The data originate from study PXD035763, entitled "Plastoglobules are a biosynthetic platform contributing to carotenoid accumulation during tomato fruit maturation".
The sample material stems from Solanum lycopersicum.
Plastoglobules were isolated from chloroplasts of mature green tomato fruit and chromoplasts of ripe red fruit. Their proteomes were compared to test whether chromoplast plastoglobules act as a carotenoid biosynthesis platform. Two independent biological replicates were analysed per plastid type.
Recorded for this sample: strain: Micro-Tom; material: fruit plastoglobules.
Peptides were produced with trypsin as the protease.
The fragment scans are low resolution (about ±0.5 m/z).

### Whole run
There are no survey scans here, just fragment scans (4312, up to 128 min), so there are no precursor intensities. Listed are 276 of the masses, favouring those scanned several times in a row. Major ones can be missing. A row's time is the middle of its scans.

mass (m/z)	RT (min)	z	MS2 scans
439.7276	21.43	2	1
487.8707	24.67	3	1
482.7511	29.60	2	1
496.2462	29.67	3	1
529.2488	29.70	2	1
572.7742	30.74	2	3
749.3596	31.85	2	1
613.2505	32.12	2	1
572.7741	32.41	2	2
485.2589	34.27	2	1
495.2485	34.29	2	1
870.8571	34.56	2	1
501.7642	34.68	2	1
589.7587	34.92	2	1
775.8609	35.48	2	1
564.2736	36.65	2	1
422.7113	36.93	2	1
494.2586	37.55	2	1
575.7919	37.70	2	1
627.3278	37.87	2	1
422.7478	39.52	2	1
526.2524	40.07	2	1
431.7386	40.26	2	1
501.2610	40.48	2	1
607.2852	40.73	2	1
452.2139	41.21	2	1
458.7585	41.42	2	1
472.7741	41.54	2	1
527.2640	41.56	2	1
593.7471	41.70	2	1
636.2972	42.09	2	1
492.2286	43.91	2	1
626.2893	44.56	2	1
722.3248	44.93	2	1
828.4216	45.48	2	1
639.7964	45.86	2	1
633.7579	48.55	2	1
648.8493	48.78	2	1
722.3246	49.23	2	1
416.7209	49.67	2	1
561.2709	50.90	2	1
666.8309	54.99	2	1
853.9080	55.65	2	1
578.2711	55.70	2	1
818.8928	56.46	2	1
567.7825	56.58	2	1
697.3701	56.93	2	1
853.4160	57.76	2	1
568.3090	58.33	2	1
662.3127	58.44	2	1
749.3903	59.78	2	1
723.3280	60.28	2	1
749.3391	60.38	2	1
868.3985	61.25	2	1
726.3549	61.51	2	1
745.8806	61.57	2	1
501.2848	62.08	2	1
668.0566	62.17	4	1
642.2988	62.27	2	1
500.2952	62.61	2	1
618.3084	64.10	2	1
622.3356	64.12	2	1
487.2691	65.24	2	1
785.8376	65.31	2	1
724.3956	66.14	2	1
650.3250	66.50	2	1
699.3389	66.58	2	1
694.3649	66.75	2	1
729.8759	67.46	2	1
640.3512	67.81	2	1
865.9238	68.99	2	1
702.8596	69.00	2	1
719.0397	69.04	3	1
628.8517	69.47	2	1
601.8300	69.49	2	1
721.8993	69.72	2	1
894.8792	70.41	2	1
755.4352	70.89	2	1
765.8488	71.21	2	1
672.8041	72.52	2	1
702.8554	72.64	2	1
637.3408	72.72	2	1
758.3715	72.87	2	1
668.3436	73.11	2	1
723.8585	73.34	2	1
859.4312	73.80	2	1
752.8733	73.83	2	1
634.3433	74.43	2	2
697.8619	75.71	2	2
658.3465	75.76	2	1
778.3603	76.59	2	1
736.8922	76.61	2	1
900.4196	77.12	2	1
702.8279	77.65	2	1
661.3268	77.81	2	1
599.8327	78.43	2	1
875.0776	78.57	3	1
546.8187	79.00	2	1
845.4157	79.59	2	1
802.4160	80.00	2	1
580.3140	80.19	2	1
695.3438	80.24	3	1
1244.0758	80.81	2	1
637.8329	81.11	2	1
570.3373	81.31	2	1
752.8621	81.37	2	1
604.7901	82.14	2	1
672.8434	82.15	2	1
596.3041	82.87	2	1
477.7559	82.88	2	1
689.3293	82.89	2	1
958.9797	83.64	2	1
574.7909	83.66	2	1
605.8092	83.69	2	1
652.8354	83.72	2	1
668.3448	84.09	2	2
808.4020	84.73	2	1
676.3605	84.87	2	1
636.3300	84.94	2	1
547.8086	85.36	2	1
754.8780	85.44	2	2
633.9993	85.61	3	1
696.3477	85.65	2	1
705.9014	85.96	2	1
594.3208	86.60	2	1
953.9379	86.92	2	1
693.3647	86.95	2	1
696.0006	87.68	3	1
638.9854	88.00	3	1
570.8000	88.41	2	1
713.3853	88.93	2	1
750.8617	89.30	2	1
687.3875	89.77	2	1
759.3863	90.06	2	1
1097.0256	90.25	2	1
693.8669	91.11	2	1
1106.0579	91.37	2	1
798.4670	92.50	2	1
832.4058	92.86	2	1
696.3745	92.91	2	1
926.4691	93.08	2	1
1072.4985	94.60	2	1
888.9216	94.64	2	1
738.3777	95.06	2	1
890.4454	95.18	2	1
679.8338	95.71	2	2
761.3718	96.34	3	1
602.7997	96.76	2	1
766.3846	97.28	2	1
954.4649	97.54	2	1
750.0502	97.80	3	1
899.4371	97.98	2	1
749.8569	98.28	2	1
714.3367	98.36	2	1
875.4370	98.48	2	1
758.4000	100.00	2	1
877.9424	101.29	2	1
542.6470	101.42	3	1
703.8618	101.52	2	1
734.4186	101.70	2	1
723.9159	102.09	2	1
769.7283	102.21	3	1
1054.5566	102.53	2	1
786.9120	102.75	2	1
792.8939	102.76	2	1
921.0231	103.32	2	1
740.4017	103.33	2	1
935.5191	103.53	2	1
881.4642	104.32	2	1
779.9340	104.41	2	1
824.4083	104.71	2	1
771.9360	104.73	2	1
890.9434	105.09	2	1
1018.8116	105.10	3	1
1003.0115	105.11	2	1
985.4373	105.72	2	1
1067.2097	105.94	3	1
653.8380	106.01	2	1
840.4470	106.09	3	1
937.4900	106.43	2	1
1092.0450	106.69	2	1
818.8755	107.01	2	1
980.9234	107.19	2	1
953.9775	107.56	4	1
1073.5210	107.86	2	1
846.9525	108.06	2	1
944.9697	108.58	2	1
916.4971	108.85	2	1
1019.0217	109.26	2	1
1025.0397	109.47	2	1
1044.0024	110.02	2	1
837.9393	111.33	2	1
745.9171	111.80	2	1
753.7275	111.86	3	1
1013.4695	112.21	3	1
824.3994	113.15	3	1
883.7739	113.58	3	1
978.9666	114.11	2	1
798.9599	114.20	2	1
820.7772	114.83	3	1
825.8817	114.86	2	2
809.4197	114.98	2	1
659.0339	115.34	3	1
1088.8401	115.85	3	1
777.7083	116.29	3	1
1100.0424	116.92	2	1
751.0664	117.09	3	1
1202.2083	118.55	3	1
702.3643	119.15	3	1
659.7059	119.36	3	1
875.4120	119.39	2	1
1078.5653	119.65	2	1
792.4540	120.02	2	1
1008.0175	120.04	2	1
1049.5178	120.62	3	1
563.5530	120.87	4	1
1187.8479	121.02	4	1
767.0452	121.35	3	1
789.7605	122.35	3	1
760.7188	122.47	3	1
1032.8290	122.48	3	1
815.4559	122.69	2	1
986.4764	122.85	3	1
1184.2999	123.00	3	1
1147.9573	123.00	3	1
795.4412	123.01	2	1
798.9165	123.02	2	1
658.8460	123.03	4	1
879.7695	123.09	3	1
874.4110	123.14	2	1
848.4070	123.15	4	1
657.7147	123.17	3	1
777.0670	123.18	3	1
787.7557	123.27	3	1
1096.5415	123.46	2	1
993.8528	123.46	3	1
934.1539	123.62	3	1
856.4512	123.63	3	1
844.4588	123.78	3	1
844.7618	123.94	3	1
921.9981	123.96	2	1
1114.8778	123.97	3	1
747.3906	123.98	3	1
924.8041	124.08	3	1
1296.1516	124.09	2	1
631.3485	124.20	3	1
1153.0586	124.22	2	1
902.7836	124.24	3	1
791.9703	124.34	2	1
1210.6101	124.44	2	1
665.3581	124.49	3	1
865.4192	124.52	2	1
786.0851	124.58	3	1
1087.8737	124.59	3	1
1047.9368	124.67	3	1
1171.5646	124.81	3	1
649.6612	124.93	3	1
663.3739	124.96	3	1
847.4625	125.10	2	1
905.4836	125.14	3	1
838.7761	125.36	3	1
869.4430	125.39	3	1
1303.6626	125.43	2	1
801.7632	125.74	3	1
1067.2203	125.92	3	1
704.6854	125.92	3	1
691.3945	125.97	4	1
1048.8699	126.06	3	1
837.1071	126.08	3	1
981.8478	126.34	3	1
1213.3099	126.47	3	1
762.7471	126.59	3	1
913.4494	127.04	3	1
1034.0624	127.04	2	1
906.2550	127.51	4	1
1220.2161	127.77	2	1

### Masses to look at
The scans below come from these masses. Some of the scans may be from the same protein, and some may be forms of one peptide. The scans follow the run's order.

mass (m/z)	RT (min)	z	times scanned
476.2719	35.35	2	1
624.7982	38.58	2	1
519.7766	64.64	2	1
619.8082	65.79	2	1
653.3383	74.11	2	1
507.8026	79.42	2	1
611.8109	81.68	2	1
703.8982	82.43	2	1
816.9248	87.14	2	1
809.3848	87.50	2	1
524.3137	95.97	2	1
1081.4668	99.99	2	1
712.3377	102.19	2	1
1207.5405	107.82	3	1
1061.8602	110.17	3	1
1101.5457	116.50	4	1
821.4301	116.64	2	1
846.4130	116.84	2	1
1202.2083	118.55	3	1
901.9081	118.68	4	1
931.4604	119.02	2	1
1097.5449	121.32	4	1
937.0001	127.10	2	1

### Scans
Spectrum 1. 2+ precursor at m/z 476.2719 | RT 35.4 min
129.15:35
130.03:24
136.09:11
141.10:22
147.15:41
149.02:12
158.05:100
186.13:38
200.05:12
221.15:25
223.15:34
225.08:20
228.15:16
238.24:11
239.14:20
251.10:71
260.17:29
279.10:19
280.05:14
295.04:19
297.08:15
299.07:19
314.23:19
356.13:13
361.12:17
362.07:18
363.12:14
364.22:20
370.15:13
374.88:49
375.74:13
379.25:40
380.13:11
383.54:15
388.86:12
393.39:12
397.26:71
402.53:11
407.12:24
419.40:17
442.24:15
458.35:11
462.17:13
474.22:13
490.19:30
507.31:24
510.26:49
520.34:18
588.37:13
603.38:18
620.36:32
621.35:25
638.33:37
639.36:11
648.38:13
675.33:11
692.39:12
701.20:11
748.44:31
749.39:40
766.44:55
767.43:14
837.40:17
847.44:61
Fragment matches: {"129.15": "y(1)-H2O", "147.15": "y(1)", "158.05": "a(2)", "186.13": "b(2)", "260.17": "y(2)", "297.08": "b(3)-NH3", "314.23": "b(3)", "379.25": "y(3)-H2O", "380.13": "y(3)-H2O+i", "397.26": "y(3)", "419.40": "y(7)(2+)", "442.24": "b(4)", "510.26": "y(4)", "638.33": "y(5)", "639.36": "y(5)+i", "675.33": "b(6)-NH3", "692.39": "b(6)", "766.44": "y(6)", "767.43": "y(6)+i", "837.40": "y(7)"}
First choice: NAQQIHIK
How sure: confident
Protein: Polygalacturonase-2 (PG2, P05117)

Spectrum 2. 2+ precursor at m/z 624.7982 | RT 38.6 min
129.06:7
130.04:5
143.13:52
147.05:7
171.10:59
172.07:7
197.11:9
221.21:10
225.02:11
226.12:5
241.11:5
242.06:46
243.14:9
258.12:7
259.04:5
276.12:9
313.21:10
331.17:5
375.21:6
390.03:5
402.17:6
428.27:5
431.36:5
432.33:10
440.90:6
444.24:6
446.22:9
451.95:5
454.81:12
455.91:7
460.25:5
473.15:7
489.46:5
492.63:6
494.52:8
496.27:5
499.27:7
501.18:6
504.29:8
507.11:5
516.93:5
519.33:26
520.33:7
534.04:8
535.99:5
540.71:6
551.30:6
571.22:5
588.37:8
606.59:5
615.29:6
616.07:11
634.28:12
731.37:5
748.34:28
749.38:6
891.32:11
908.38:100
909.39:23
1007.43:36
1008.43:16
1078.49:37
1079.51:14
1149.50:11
Fragment matches: {"129.06": "y(1)-H2O", "143.13": "a(2)", "147.05": "y(1)", "171.10": "b(2)", "242.06": "b(3)", "258.12": "y(2)-H2O", "276.12": "y(2)", "313.21": "a(4)", "375.21": "y(3)", "432.33": "y(4)", "454.81": "y(8)(2+)", "473.15": "a(5)", "504.29": "y(9)(2+)", "519.33": "y(5)", "520.33": "y(5)+i", "615.29": "b(6)", "616.07": "p-H2O(2+)", "634.28": "y(6)", "731.37": "y(7)-NH3", "748.34": "y(7)", "749.38": "y(7)+i", "891.32": "y(8)-NH3", "908.38": "y(8)", "909.39": "y(8)+i", "1007.43": "y(9)", "1008.43": "y(9)+i", "1078.49": "y(10)", "1079.51": "y(10)+i", "1149.50": "y(11)"}
First choice: VAAVC[Carbamidomethyl]NDSGVEK
How sure: confident
Protein: P-type Ca(2+) transporter (LOC101257236, A0A3Q7J1A8)

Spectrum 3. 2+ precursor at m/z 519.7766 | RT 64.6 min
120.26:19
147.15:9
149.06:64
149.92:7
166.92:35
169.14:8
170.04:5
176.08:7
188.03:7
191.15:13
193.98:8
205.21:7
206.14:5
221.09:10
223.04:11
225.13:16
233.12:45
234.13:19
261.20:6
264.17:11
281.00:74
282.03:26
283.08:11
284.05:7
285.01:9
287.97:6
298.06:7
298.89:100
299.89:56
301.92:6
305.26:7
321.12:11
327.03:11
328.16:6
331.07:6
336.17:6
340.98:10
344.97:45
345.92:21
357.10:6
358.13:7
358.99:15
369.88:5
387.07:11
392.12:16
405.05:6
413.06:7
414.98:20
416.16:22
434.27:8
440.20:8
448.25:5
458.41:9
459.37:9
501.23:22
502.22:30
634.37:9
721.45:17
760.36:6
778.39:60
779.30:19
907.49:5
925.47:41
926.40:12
Fragment matches: {"147.15": "y(1)", "233.12": "a(2)", "234.13": "y(2)", "321.12": "y(3)", "392.12": "y(4)", "634.37": "y(6)", "721.45": "y(7)", "760.36": "y(8)-H2O", "778.39": "y(8)", "779.30": "y(8)+i", "907.49": "y(9)-H2O", "925.47": "y(9)", "926.40": "y(9)+i"}
First choice: IFGSLEASSK
How sure: confident
Protein: Polygalacturonase-2 (PG2, P05117)

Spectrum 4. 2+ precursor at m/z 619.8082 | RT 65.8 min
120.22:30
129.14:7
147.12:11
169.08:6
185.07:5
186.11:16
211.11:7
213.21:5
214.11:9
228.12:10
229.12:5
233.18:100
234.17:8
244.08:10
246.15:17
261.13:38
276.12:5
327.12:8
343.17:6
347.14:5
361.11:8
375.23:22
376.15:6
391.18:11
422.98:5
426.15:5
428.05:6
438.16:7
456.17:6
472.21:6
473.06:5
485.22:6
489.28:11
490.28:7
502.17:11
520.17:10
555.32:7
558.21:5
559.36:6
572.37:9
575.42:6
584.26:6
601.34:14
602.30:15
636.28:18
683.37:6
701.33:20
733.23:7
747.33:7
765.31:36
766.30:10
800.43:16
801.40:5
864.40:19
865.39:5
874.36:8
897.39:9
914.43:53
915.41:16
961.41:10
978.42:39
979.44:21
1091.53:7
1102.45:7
Fragment matches: {"129.14": "y(1)-H2O", "147.12": "y(1)", "228.12": "y(2)-H2O", "233.18": "a(2)", "244.08": "b(2)-NH3", "246.15": "y(2)", "261.13": "b(2)", "343.17": "y(3)-H2O", "347.14": "a(3)", "361.11": "y(3)", "375.23": "b(3)", "376.15": "b(3)+i", "456.17": "b(4)-H2O", "472.21": "y(4)-NH3", "489.28": "y(4)", "636.28": "y(5)", "733.23": "b(6)-NH3", "747.33": "y(6)-H2O", "765.31": "y(6)", "766.30": "y(6)+i", "864.40": "y(7)", "865.39": "y(7)+i", "961.41": "y(8)-NH3", "978.42": "y(8)", "979.44": "y(8)+i", "1091.53": "y(9)"}
First choice: FLNVEM[Oxidation]QDVK
How sure: confident
Protein: Polygalacturonase-2 (PG2, P05117)

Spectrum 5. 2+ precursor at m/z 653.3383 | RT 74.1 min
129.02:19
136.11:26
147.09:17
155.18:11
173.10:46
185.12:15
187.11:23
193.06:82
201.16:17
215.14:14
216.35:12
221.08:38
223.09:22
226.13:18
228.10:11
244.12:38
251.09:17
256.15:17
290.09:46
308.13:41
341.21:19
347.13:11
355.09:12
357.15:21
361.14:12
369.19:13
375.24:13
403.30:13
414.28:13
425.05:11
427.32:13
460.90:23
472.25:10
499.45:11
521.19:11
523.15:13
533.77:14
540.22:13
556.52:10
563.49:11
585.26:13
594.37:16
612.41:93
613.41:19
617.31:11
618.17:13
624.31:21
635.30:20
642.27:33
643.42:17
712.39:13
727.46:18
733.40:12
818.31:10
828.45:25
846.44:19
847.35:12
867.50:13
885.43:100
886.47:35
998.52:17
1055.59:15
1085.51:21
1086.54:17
Fragment matches: {"129.02": "y(1)-H2O", "136.11": "imm. Y", "147.09": "y(1)", "193.06": "a(2)", "221.08": "b(2)", "226.13": "y(2)-H2O", "244.12": "y(2)", "290.09": "b(3)-H2O", "308.13": "b(3)", "357.15": "y(3)", "414.28": "y(4)", "594.37": "y(6)-H2O", "612.41": "y(6)", "613.41": "y(6)+i", "727.46": "y(7)", "828.45": "y(8)", "885.43": "y(9)", "886.47": "y(9)+i", "998.52": "y(10)", "1085.51": "y(11)", "1086.54": "y(11)+i"}
First choice: GYSIGTDPTGLPK
How sure: confident
Protein: GED domain-containing protein (A0A3Q7IW55)

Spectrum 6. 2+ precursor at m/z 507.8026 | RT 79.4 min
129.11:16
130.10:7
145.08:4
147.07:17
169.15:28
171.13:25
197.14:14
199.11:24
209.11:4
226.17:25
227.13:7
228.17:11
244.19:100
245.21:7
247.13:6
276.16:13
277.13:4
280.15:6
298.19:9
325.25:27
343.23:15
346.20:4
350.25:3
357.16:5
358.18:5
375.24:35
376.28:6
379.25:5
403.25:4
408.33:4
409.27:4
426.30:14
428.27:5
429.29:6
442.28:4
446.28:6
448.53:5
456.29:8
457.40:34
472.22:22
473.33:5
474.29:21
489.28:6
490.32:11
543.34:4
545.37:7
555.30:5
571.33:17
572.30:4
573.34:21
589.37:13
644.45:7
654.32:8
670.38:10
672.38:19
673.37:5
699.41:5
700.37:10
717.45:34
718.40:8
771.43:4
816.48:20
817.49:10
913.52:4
Fragment matches: {"129.11": "y(1)-H2O", "147.07": "y(1)", "171.13": "a(2)", "199.11": "b(2)", "226.17": "y(2)-H2O", "244.19": "y(2)", "280.15": "b(3)-H2O", "298.19": "b(3)", "325.25": "y(3)-H2O", "343.23": "y(3)", "426.30": "b(4)", "442.28": "y(4)", "457.40": "y(8)(2+)", "555.30": "b(5)-H2O", "571.33": "y(5)-H2O", "573.34": "b(5)", "589.37": "y(5)", "654.32": "b(6)-H2O", "672.38": "b(6)", "673.37": "b(6)+i", "699.41": "y(6)-H2O", "700.37": "y(6)-NH3", "717.45": "y(6)", "718.40": "y(6)+i", "771.43": "b(7)", "816.48": "y(7)", "817.49": "y(7)+i", "913.52": "y(8)"}
First choice: TPVQFVVPK
How sure: confident
Protein: Polygalacturonase-2 (PG2, P05117)

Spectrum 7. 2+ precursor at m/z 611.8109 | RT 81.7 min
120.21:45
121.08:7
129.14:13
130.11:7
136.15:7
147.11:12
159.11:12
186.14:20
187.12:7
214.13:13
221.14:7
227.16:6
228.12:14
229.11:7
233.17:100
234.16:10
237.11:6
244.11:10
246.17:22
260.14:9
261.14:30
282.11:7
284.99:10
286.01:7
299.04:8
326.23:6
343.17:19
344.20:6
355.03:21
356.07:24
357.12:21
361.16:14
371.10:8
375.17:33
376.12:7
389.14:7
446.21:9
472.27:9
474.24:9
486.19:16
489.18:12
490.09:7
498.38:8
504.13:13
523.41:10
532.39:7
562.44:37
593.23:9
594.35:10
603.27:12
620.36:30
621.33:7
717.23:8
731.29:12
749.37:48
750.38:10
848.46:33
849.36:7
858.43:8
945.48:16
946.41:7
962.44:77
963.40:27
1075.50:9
Compared with scan 4, the neutral mass is about 15.99 Da lighter. Recurring here: scan 4's b(2), b(3), y(1), y(2), y(3) and y(4). Moved by the same mass: scan 4's y(5) to 620.36, y(6) to 749.37, y(7) to 848.46, y(8) to 962.44, y(9) to 1075.50.
Fragment matches: {"129.14": "y(1)-H2O", "147.11": "y(1)", "228.12": "y(2)-H2O", "233.17": "a(2)", "246.17": "y(2)", "261.14": "b(2)", "343.17": "y(3)-H2O", "361.16": "y(3)", "375.17": "b(3)", "376.12": "b(3)+i", "446.21": "a(4)", "472.27": "y(4)-NH3", "474.24": "b(4)", "489.18": "y(4)", "620.36": "y(5)", "621.33": "y(5)+i", "717.23": "b(6)-NH3", "731.29": "y(6)-H2O", "749.37": "y(6)", "750.38": "y(6)+i", "848.46": "y(7)", "849.36": "y(7)+i", "962.44": "y(8)", "963.40": "y(8)+i", "1075.50": "y(9)"}
First choice: FLNVEMQDVK
How sure: confident
Protein: Polygalacturonase-2 (PG2, P05117)

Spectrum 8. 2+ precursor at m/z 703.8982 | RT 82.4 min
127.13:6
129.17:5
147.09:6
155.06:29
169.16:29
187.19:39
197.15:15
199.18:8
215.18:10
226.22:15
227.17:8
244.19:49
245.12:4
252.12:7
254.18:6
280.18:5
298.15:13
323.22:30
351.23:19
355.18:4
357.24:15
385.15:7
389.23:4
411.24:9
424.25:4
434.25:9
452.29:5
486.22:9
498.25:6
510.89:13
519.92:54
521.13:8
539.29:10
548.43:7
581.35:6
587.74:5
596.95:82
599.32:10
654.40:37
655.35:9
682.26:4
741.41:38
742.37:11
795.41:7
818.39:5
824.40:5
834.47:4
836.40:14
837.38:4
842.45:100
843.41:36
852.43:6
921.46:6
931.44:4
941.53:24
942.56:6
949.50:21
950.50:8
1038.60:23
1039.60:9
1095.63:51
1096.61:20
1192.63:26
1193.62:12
Fragment matches: {"129.17": "y(1)-H2O", "147.09": "y(1)", "187.19": "a(2)", "197.15": "b(2)-H2O", "215.18": "b(2)", "226.22": "y(2)-H2O", "244.19": "y(2)", "351.23": "b(4)-H2O", "357.24": "y(3)", "486.22": "y(4)", "510.89": "y(10)-H2O(2+)", "519.92": "y(10)(2+)", "539.29": "y(5)-H2O or y(11)-H2O(2+)", "596.95": "y(12)(2+)", "654.40": "y(6)", "655.35": "y(6)+i", "741.41": "y(7)", "742.37": "y(7)+i", "824.40": "y(8)-H2O", "842.45": "y(8)", "843.41": "y(8)+i", "921.46": "b(10)", "941.53": "y(9)", "942.56": "y(9)+i", "1038.60": "y(10)", "1039.60": "y(10)+i", "1095.63": "y(11)", "1096.61": "y(11)+i", "1192.63": "y(12)", "1193.62": "y(12)+i"}
First choice: TLPGPVTSPAELPK
How sure: confident
Protein: glutamine synthetase (A0A3Q7IRF8)

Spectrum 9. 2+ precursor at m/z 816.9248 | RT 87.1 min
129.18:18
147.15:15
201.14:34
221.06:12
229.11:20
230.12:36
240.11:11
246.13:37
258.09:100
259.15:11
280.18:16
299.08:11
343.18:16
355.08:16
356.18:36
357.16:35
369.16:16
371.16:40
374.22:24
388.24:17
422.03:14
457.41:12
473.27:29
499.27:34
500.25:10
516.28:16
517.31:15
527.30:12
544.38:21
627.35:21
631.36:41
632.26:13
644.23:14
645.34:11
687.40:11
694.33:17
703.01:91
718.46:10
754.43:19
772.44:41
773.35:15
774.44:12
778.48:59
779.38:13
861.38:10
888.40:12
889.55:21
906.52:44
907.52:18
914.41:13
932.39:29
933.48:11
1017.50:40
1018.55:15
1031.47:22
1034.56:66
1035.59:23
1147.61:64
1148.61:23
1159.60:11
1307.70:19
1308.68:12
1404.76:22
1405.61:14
Fragment matches: {"129.18": "y(1)-H2O", "147.15": "y(1)", "201.14": "a(2)", "229.11": "b(2)", "246.13": "y(2)", "356.18": "y(3)-H2O", "374.22": "y(3)", "473.27": "y(4)", "527.30": "y(5)-NH3", "544.38": "y(5)", "631.36": "y(6)", "632.26": "y(6)+i", "703.01": "y(12)(2+)", "778.48": "y(7)", "779.38": "y(7)+i", "906.52": "y(8)", "907.52": "y(8)+i", "1017.50": "y(9)-NH3", "1018.55": "y(9)-NH3+i", "1034.56": "y(9)", "1035.59": "y(9)+i", "1147.61": "y(10)", "1148.61": "y(10)+i", "1307.70": "y(11)", "1308.68": "y(11)+i", "1404.76": "y(12)", "1405.61": "y(12)+i"}
First choice: VEPC[Carbamidomethyl]IQQFSAVQVK
How sure: confident
Protein: Polygalacturonase-2 (PG2, P05117)

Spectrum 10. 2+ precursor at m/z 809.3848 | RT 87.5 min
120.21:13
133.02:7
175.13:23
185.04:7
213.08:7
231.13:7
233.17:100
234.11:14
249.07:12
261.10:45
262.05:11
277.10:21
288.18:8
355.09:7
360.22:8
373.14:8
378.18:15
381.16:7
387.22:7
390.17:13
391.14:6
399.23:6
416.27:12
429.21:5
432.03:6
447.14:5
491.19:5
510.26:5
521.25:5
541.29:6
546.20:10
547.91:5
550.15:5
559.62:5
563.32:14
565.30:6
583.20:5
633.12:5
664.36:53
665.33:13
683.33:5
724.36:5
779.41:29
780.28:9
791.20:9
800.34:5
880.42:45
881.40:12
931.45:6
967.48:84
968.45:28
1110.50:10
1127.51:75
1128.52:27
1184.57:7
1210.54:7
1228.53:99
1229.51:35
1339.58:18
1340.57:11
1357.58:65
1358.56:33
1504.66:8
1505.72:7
Fragment matches: {"120.21": "imm. F", "175.13": "y(1)", "233.17": "a(2)", "261.10": "b(2)", "288.18": "y(2)", "373.14": "b(3)-NH3", "381.16": "y(6)-H2O(2+)", "390.17": "b(3)", "399.23": "y(3)-NH3", "416.27": "y(3)", "491.19": "b(4)", "546.20": "y(4)-NH3", "563.32": "y(4)", "633.12": "b(5)-H2O", "664.36": "y(5)", "665.33": "y(5)+i", "779.41": "y(6)", "780.28": "y(6)+i", "800.34": "p-H2O(2+)", "880.42": "y(7)", "881.40": "y(7)+i", "967.48": "y(8)", "968.45": "y(8)+i", "1110.50": "y(9)-NH3", "1127.51": "y(9)", "1128.52": "y(9)+i", "1184.57": "b(10)-H2O", "1210.54": "y(10)-H2O", "1228.53": "y(10)", "1229.51": "y(10)+i", "1339.58": "y(11)-H2O", "1357.58": "y(11)", "1358.56": "y(11)+i", "1504.66": "y(12)", "1505.72": "y(12)+i"}
First choice: IFETC[Carbamidomethyl]STDTFQIR
How sure: confident
Protein: Uncharacterized protein (A0A3Q7EQ62)

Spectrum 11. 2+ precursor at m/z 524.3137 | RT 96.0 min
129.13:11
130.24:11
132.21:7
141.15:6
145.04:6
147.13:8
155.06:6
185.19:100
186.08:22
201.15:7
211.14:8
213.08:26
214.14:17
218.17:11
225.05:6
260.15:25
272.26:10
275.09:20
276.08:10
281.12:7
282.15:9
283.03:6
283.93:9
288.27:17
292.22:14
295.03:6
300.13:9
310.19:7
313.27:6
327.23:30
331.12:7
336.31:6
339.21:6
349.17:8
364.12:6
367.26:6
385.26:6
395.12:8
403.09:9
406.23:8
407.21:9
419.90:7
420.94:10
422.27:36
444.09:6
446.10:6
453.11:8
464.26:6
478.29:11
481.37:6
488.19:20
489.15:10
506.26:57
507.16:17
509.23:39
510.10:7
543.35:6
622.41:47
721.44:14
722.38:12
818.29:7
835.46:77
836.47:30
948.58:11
Fragment matches: {"129.13": "y(1)-H2O", "147.13": "y(1)", "185.19": "a(2)", "201.15": "y(2)-NH3", "213.08": "b(2)", "218.17": "y(2)", "275.09": "y(3)", "310.19": "b(3)-NH3", "327.23": "b(3)", "422.27": "y(4)", "509.23": "y(5)", "510.10": "y(5)+i", "622.41": "y(6)", "721.44": "y(7)", "835.46": "y(8)", "836.47": "y(8)+i", "948.58": "y(9)"}
First choice: VINVLSFGAK
How sure: confident
Protein: Polygalacturonase-2 (PG2, P05117)

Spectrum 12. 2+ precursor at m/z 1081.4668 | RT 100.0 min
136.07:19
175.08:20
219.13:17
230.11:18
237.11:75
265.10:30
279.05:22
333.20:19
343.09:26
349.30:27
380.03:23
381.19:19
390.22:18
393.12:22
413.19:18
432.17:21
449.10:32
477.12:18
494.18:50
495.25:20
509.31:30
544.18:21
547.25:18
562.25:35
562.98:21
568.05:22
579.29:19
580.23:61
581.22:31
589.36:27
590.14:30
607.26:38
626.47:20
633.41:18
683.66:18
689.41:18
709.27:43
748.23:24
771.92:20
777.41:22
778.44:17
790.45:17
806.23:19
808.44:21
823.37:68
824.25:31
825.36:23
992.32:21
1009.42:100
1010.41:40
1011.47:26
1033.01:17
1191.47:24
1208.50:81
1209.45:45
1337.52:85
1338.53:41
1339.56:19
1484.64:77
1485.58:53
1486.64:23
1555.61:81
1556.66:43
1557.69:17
Fragment matches: {"136.07": "imm. Y", "175.08": "y(1)", "237.11": "a(2)", "265.10": "b(2)", "349.30": "y(3)", "380.03": "b(3)", "477.12": "b(4)-NH3", "494.18": "b(4)", "495.25": "b(4)+i", "509.31": "y(4)", "562.25": "y(5)-H2O", "579.29": "a(5)", "580.23": "y(5)", "581.22": "y(5)+i", "589.36": "b(5)-H2O", "590.14": "b(5)-NH3", "607.26": "b(5)", "709.27": "y(6)", "806.23": "y(7)-NH3", "808.44": "b(7)-NH3", "823.37": "y(7)", "824.25": "y(7)+i", "825.36": "b(7)", "992.32": "y(8)-NH3", "1009.42": "y(8)", "1010.41": "y(8)+i", "1191.47": "y(10)-NH3", "1208.50": "y(10)", "1209.45": "y(10)+i", "1337.52": "y(11)", "1338.53": "y(11)+i", "1484.64": "y(12)", "1485.58": "y(12)+i", "1555.61": "y(13)", "1556.66": "y(13)+i"}
First choice: TYDNIAFEQAWNEAC[Carbamidomethyl]SSR
How sure: confident
Protein: Polygalacturonase-2 (PG2, P05117)

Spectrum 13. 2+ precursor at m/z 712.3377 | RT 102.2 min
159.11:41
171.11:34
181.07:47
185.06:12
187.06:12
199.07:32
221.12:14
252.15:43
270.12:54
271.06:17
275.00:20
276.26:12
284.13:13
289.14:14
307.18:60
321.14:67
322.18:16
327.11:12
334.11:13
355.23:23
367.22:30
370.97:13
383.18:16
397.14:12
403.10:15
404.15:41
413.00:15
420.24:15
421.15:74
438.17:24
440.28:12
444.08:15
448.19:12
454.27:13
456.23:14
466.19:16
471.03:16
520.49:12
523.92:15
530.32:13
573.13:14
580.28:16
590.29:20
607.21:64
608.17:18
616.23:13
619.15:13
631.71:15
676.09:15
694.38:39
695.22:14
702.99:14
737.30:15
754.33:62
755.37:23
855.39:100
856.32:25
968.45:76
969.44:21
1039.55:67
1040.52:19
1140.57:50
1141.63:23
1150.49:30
Fragment matches: {"187.06": "b(2)", "284.13": "b(3)", "289.14": "y(2)-H2O", "307.18": "y(2)", "367.22": "b(4)-H2O", "403.10": "y(3)-H2O", "404.15": "y(3)-NH3", "421.15": "y(3)", "438.17": "b(5)-H2O", "456.23": "b(5)", "520.49": "y(8)(2+)", "607.21": "y(4)", "608.17": "y(4)+i", "737.30": "y(5)-NH3", "754.33": "y(5)", "755.37": "y(5)+i", "855.39": "y(6)", "856.32": "y(6)+i", "968.45": "y(7)", "969.44": "y(7)+i", "1039.55": "y(8)", "1040.52": "y(8)+i", "1140.57": "y(9)", "1141.63": "y(9)+i"}
First choice: DAPTALTFWNC[Carbamidomethyl]K
How sure: confident
Protein: Polygalacturonase-2 (PG2, P05117)

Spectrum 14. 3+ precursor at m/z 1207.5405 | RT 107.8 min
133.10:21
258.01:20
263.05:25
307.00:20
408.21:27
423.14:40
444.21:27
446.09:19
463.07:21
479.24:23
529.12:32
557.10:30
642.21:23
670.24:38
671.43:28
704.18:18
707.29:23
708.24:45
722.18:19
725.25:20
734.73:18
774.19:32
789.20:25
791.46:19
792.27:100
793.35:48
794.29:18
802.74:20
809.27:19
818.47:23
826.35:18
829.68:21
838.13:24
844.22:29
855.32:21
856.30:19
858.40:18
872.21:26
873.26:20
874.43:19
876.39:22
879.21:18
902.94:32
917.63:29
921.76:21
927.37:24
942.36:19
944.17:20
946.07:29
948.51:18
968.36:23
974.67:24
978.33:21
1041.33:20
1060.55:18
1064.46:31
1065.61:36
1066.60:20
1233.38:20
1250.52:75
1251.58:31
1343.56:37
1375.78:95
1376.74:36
Fragment matches: {"263.05": "b(2)", "307.00": "y(2)", "408.21": "y(3)", "423.14": "b(3)", "479.24": "y(4)", "707.29": "b(6)-H2O", "725.25": "b(6)", "792.27": "y(7)", "793.35": "y(7)+i", "855.32": "b(7)-NH3", "872.21": "b(7)", "902.94": "y(17)(2+)", "1064.46": "y(10)", "1250.52": "y(12)", "1251.58": "y(12)+i"}
First choice: FDC[Carbamidomethyl]STNFPC[Carbamidomethyl]EGIIM[Oxidation]ENINLVGESGKPSEATC[Carbamidomethyl]K
How sure: probable
Protein: Polygalacturonase-2 (PG2, P05117)

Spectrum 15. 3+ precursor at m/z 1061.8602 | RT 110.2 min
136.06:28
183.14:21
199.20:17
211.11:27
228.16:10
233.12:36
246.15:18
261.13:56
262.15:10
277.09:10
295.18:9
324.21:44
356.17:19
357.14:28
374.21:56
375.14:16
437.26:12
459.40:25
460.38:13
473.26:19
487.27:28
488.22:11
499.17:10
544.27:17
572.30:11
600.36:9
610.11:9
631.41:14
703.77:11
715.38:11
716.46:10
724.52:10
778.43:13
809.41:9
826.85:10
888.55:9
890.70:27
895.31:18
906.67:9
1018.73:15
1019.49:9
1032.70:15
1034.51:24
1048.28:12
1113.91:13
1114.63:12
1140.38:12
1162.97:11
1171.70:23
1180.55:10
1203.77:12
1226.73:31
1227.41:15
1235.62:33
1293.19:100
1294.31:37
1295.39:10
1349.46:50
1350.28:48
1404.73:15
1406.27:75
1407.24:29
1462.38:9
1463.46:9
Against scan 9, the neutral mass is about 1550.72 Da heavier. Recurring here: scan 9's y(2), y(4), y(5), y(6), y(7), y(9) and y(12).
Fragment matches: {"136.06": "imm. Y", "228.16": "y(2)-H2O", "233.12": "a(2)", "246.15": "y(2)", "261.13": "b(2)", "356.17": "b(3)-H2O or y(3)-H2O", "357.14": "y(3)-NH3 or b(3)-NH3", "374.21": "y(3) or b(3)", "473.26": "y(4)", "487.27": "b(4)", "488.22": "b(4)+i", "544.27": "y(5)", "600.36": "b(5)", "631.41": "y(6)", "715.38": "b(6)", "778.43": "y(7)", "888.55": "y(8)-H2O", "890.70": "b(14)(2+)", "895.31": "y(15)(2+)", "1032.70": "y(17)(2+)", "1034.51": "y(9)", "1113.91": "y(18)(2+)", "1203.77": "b(19)(2+)", "1349.46": "y(22)(2+)", "1404.73": "y(12)", "1462.38": "y(24)(2+)"}
First choice: YPIIIDQNYC[Carbamidomethyl]DRVEPC[Carbamidomethyl]IQQFSAVQVK
How sure: confident
Protein: Polygalacturonase-2 (PG2, P05117)

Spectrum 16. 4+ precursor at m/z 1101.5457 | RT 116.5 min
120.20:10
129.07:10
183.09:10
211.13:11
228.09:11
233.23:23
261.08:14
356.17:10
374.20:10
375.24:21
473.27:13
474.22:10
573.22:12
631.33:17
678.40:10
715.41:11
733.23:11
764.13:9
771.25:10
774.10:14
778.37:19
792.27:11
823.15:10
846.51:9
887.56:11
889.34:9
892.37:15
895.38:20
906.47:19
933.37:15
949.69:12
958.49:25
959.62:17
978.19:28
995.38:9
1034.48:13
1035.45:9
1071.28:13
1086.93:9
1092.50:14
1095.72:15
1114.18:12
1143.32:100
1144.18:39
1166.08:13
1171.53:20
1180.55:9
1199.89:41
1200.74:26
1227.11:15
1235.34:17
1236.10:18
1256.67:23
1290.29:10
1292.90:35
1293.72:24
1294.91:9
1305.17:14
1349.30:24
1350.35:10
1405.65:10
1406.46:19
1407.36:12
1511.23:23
Against scan 15, this peptide measures about 1219.59 Da heavier. The peaks in common include scan 15's y(4), y(6), y(7), y(9), y(18)(2+) and y(22)(2+).
Fragment matches: {"129.07": "y(1)-H2O", "233.23": "a(2)", "261.08": "b(2)", "356.17": "y(3)-H2O", "374.20": "y(3)", "375.24": "b(3)", "473.27": "y(4)", "631.33": "y(6)", "733.23": "b(6)-NH3", "778.37": "y(7)", "906.47": "y(8)", "1034.48": "y(9)", "1035.45": "y(9)+i", "1092.50": "b(9)", "1114.18": "y(18)(2+)", "1171.53": "y(19)(2+)", "1235.34": "y(20)(2+)", "1292.90": "y(21)(2+)", "1349.30": "y(22)(2+)", "1405.65": "y(23)(2+)", "1511.23": "y(25)(2+)"}
First choice: FLNVEM[Oxidation]QDVKYPIIIDQNYC[Carbamidomethyl]DRVEPC[Carbamidomethyl]IQQFSAVQVK
How sure: confident
Protein: Polygalacturonase-2 (PG2, P05117)

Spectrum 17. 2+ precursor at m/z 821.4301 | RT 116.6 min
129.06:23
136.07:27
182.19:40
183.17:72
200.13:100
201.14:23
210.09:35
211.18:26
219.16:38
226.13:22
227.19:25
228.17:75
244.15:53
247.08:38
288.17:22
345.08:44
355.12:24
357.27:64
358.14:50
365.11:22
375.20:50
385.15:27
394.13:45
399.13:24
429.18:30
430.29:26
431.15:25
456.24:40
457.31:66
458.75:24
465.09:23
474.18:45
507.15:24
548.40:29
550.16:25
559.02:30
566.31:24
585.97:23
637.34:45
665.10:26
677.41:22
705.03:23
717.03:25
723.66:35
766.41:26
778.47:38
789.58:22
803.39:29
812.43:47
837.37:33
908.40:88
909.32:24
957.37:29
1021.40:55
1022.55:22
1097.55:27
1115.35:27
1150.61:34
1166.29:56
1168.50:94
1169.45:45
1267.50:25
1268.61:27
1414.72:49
Fragment matches: {"129.06": "y(1)-H2O", "136.07": "imm. Y", "200.13": "a(2)", "210.09": "b(2)-H2O", "226.13": "y(2)-H2O", "228.17": "b(2)", "244.15": "y(2)", "345.08": "y(3)", "375.20": "b(3)", "456.24": "b(4)-H2O", "474.18": "y(4) or b(4)", "637.34": "y(5)", "766.41": "y(6)", "812.43": "p-H2O(2+)", "837.37": "y(7)", "908.40": "y(8)", "909.32": "y(8)+i", "1021.40": "y(9)", "1022.55": "y(9)+i", "1168.50": "y(10)", "1169.45": "y(10)+i", "1267.50": "y(11)", "1414.72": "y(12)"}
First choice: QVFVFLAAEYETPK
How sure: confident
Protein: Signal peptidase complex subunit 3 (LOC101260768, A0A3Q7EN28)

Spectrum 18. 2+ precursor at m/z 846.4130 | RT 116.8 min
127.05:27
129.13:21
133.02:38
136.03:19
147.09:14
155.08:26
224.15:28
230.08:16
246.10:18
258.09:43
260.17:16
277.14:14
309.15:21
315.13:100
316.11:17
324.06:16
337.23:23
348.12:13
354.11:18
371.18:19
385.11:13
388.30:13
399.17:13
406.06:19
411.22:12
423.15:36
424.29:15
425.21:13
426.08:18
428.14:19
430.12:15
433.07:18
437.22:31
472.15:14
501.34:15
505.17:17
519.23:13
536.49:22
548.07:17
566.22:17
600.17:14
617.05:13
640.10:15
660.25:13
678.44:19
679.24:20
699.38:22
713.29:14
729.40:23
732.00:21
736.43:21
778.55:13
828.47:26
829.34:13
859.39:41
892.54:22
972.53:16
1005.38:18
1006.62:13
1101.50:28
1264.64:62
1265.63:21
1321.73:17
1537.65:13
Fragment matches: {"127.05": "a(2)", "129.13": "y(1)-H2O", "136.03": "imm. Y", "147.09": "y(1)", "155.08": "b(2)", "260.17": "y(2)", "315.13": "b(3)", "423.15": "y(3)", "428.14": "b(4)", "430.12": "y(6)(2+)", "519.23": "y(4)-NH3", "699.38": "y(5)", "859.39": "y(6)", "972.53": "y(7)", "1101.50": "y(8)", "1264.64": "y(9)", "1265.63": "y(9)+i", "1537.65": "y(11)"}
First choice: GPC[Carbamidomethyl]IYEIC[Carbamidomethyl]YLYLK
How sure: confident
Protein: Uncharacterized protein (A0A3Q7EQ62)

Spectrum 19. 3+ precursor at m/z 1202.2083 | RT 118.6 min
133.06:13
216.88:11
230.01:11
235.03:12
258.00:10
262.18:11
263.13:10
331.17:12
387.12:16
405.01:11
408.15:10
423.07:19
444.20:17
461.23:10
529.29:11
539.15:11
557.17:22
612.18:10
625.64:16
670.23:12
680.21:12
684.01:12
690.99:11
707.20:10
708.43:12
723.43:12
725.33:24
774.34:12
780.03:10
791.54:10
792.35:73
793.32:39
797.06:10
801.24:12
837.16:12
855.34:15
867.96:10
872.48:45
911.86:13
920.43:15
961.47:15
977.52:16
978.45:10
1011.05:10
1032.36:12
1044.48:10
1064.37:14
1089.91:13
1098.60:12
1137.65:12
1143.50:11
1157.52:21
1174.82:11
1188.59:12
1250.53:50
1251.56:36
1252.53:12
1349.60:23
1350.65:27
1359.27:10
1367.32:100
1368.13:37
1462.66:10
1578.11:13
Relative to scan 14, this peptide measures about 16.00 Da lighter. Shared peaks include scan 14's b(3), b(6), b(7), y(3), y(7), y(10) and y(12).
Fragment matches: {"235.03": "a(2)", "408.15": "y(3)", "423.07": "b(3)", "707.20": "b(6)-H2O", "725.33": "b(6)", "774.34": "y(7)-H2O", "792.35": "y(7)", "793.32": "y(7)+i", "855.34": "b(7)-NH3", "872.48": "b(7)", "911.86": "y(25)(3+)", "920.43": "y(8)", "977.52": "y(9)", "978.45": "y(9)+i", "1064.37": "y(10)", "1250.53": "y(12)", "1251.56": "y(12)+i", "1349.60": "y(13)", "1367.32": "y(25)(2+)", "1462.66": "y(14)"}
First choice: FDC[Carbamidomethyl]STNFPC[Carbamidomethyl]EGIIMENINLVGESGKPSEATC[Carbamidomethyl]K
How sure: probable
Protein: Polygalacturonase-2 (PG2, P05117)

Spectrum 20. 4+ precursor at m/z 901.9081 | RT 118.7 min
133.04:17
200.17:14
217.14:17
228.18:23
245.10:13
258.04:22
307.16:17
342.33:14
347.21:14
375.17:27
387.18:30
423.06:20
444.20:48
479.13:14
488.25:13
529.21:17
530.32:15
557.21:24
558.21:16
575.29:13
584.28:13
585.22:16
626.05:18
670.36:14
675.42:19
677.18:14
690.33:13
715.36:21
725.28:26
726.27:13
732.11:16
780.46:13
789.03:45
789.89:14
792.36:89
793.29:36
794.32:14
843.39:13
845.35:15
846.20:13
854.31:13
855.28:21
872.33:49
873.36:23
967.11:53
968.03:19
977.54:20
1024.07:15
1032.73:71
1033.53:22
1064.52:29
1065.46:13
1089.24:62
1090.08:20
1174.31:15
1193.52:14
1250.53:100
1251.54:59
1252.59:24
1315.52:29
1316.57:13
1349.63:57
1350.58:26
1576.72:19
The same neutral mass as scan 19, at another charge and at about the same time. Recurring here: that scan's b(3), b(6), b(7), y(7), y(9), y(10), y(12) and y(13).
Fragment matches: {"245.10": "b(2)-H2O", "307.16": "y(2)", "423.06": "b(3)", "479.13": "y(4)", "626.05": "y(12)(2+)", "675.42": "y(13)(2+)", "725.28": "b(6)", "726.27": "b(6)+i", "732.11": "y(14)(2+)", "789.03": "y(15)(2+)", "792.36": "y(7)", "793.29": "y(7)+i", "845.35": "y(16)(2+)", "854.31": "b(7)-H2O", "855.28": "b(7)-NH3", "872.33": "b(7)", "873.36": "b(7)+i", "967.11": "y(18)(2+)", "977.54": "y(9)", "1032.73": "y(19)(2+)", "1064.52": "y(10)", "1065.46": "y(10)+i", "1089.24": "y(20)(2+)", "1174.31": "y(22)(2+)", "1193.52": "y(11)", "1250.53": "y(12)", "1251.54": "y(12)+i", "1315.52": "b(11)", "1316.57": "b(11)+i", "1349.63": "y(13)", "1350.58": "y(13)+i", "1576.72": "y(15)"}
First choice: FDC[Carbamidomethyl]STNFPC[Carbamidomethyl]EGIIMENINLVGESGKPSEATC[Carbamidomethyl]K
How sure: confident
Protein: Polygalacturonase-2 (PG2, P05117)

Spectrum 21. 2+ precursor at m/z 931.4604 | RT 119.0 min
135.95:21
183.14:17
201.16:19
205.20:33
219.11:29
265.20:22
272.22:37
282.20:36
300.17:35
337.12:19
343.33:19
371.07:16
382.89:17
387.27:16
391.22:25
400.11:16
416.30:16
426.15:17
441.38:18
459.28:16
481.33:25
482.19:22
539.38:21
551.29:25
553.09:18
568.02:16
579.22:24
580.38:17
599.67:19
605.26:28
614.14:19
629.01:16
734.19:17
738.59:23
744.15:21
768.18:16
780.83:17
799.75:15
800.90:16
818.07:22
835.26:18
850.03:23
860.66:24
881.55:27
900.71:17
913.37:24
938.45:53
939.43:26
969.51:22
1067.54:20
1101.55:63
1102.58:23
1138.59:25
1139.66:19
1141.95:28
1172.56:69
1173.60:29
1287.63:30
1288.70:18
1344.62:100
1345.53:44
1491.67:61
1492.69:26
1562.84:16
Fragment matches: {"135.95": "imm. Y", "272.22": "a(3) or y(2)", "282.20": "b(3)-H2O", "300.17": "b(3)", "343.33": "y(3) or a(4)", "551.29": "y(9)(2+)", "605.26": "y(5)", "881.55": "y(7)", "938.45": "y(8)", "939.43": "y(8)+i", "1101.55": "y(9)", "1102.58": "y(9)+i", "1172.56": "y(10)", "1173.60": "y(10)+i", "1287.63": "y(11)", "1288.70": "y(11)+i", "1344.62": "y(12)", "1345.53": "y(12)+i", "1491.67": "y(13)", "1492.69": "y(13)+i"}
First choice: VSIAFGDAYGFEVYAPR
How sure: confident
Protein: Uncharacterized protein (A0A3Q7EQ62)

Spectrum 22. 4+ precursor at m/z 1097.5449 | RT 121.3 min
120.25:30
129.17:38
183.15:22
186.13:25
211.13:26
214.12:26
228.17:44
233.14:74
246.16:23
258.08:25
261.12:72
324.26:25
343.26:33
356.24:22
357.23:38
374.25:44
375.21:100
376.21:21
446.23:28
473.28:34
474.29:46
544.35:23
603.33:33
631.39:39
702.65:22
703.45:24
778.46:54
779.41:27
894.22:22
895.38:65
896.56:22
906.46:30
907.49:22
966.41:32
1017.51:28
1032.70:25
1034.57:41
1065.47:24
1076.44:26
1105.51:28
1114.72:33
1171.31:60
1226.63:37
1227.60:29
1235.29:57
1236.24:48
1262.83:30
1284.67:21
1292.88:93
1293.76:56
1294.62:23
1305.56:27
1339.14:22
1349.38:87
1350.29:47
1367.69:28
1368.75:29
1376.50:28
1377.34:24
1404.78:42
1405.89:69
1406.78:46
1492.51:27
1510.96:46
Relative to scan 16, the neutral mass is about 16.00 Da lighter. Recurring here: that scan's y(8), y(9), y(19)(2+), y(20)(2+), y(21)(2+), y(22)(2+), y(23)(2+) and y(25)(2+). Shifted by that mass: scan 16's b(9) to 1076.44.
Fragment matches: {"129.17": "y(1)-H2O", "228.17": "y(2)-H2O", "233.14": "a(2)", "246.16": "y(2)", "261.12": "b(2)", "356.24": "y(3)-H2O", "357.23": "b(3)-H2O or y(3)-NH3", "374.25": "y(3)", "375.21": "b(3)", "376.21": "b(3)+i", "446.23": "a(4)", "473.28": "y(4)", "474.29": "b(4)", "544.35": "y(5)", "603.33": "b(5)", "631.39": "y(6)", "778.46": "y(7)", "779.41": "y(7)+i", "906.46": "y(8)", "907.49": "y(8)+i", "1017.51": "y(9)-NH3", "1032.70": "y(17)(2+)", "1034.57": "y(9)", "1076.44": "b(9)", "1105.51": "y(18)-NH3(2+) or y(18)-H2O(2+)", "1171.31": "y(19)(2+)", "1235.29": "y(20)(2+)", "1292.88": "y(21)(2+)", "1305.56": "y(32)(3+) or b(32)(3+)", "1349.38": "y(22)(2+)", "1367.69": "b(11)", "1368.75": "b(11)+i", "1376.50": "y(34)(3+)", "1404.78": "y(12)", "1405.89": "y(23)(2+)", "1492.51": "b(24)(2+)", "1510.96": "y(25)(2+)"}
First choice: FLNVEMQDVKYPIIIDQNYC[Carbamidomethyl]DRVEPC[Carbamidomethyl]IQQFSAVQVK
How sure: confident
Protein: Polygalacturonase-2 (PG2, P05117)

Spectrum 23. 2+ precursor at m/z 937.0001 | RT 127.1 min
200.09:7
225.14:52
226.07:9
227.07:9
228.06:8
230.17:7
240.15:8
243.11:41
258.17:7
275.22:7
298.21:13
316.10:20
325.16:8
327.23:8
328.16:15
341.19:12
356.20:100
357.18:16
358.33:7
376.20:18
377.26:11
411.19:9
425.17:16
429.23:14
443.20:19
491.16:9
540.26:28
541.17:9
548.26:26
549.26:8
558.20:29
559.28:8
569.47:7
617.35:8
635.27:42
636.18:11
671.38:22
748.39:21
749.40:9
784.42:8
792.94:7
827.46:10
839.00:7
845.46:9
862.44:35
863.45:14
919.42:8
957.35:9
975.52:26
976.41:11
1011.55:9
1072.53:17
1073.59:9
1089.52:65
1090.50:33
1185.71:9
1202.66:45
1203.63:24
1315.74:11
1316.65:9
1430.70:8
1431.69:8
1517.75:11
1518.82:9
Fragment matches: {"225.14": "b(2)-H2O", "243.11": "b(2)", "258.17": "y(2)-NH3", "275.22": "y(2)", "328.16": "a(3)", "356.20": "b(3)", "357.18": "b(3)+i", "376.20": "y(3)", "425.17": "b(4)-H2O", "443.20": "b(4)", "491.16": "y(4)", "540.26": "b(5)-H2O", "541.17": "b(5)-H2O+i", "548.26": "y(5)", "549.26": "y(5)+i", "558.20": "b(5)", "559.28": "b(5)+i", "617.35": "y(6)-H2O", "635.27": "y(6)", "636.18": "y(6)+i", "671.38": "b(6)", "748.39": "y(7)", "749.40": "y(7)+i", "784.42": "b(7)", "845.46": "y(8)-NH3", "862.44": "y(8)", "863.45": "y(8)+i", "975.52": "y(9)", "976.41": "y(9)+i", "1011.55": "b(9)", "1072.53": "y(10)-NH3", "1073.59": "y(10)-NH3+i", "1089.52": "y(10)", "1090.50": "y(10)+i", "1202.66": "y(11)", "1203.63": "y(11)+i", "1315.74": "y(12)", "1316.65": "y(12)+i", "1430.70": "y(13)", "1431.69": "y(13)+i", "1517.75": "y(14)", "1518.82": "y(14)+i"}
First choice: [Acetyl]-SLLSDLINLNLSGDTQK
How sure: confident
Protein: glutamine synthetase (A0A3Q7IRF8)

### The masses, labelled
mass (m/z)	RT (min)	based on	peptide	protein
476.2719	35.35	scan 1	NAQQIHIK	PG2
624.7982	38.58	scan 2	VAAVC[Carbamidomethyl]NDSGVEK	P-type Ca(2+) transporter (A0A3Q7J1A8)
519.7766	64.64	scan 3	IFGSLEASSK	PG2
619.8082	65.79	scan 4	FLNVEM[Oxidation]QDVK	PG2
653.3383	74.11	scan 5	GYSIGTDPTGLPK	GED domain-containing protein (A0A3Q7IW55)
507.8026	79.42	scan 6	TPVQFVVPK	PG2
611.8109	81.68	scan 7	FLNVEMQDVK	PG2
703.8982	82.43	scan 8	TLPGPVTSPAELPK	glutamine synthetase (A0A3Q7IRF8)
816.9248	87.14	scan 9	VEPC[Carbamidomethyl]IQQFSAVQVK	PG2
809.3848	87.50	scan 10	IFETC[Carbamidomethyl]STDTFQIR	Uncharacterized protein (A0A3Q7EQ62)
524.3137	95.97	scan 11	VINVLSFGAK	PG2
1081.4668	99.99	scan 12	TYDNIAFEQAWNEAC[Carbamidomethyl]SSR	PG2
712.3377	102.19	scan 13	DAPTALTFWNC[Carbamidomethyl]K	PG2
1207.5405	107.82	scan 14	FDC[Carbamidomethyl]STNFPC[Carbamidomethyl]EGIIM[Oxidation]ENINLVGESGKPSEATC[Carbamidomethyl]K	PG2
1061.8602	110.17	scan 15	YPIIIDQNYC[Carbamidomethyl]DRVEPC[Carbamidomethyl]IQQFSAVQVK	PG2
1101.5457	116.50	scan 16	FLNVEM[Oxidation]QDVKYPIIIDQNYC[Carbamidomethyl]DRVEPC[Carbamidomethyl]IQQFSAVQVK	PG2
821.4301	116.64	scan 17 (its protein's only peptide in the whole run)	QVFVFLAAEYETPK	Signal peptidase complex subunit 3 (A0A3Q7EN28) (rests on one peptide)
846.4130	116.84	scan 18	GPC[Carbamidomethyl]IYEIC[Carbamidomethyl]YLYLK	Uncharacterized protein (A0A3Q7EQ62)
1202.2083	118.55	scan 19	FDC[Carbamidomethyl]STNFPC[Carbamidomethyl]EGIIMENINLVGESGKPSEATC[Carbamidomethyl]K	PG2
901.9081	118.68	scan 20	FDC[Carbamidomethyl]STNFPC[Carbamidomethyl]EGIIMENINLVGESGKPSEATC[Carbamidomethyl]K	PG2
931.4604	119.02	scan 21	VSIAFGDAYGFEVYAPR	Uncharacterized protein (A0A3Q7EQ62)
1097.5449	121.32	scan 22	FLNVEMQDVKYPIIIDQNYC[Carbamidomethyl]DRVEPC[Carbamidomethyl]IQQFSAVQVK	PG2
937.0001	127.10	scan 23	[Acetyl]-SLLSDLINLNLSGDTQK	glutamine synthetase (A0A3Q7IRF8)

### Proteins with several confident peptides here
- Scans 1, 3, 4, 6, 7, 9, 11, 12, 13, 14, 15, 16, 19, 20 and 22: 11 peptides of Polygalacturonase-2 (PG2, P05117). These scans cover residues 75-84, 89-115, 138-147, 196-207, 218-225, 343-378 and 397-428 of its 457 residues.
- Scans 8 and 23: 2 peptides of glutamine synthetase (A0A3Q7IRF8). These scans cover residues 2-18 and 39-52 of its 859 residues.
- Scans 10, 18 and 21: 3 peptides of Uncharacterized protein (A0A3Q7EQ62). These scans cover residues 64-80 and 88-113 of its 293 residues.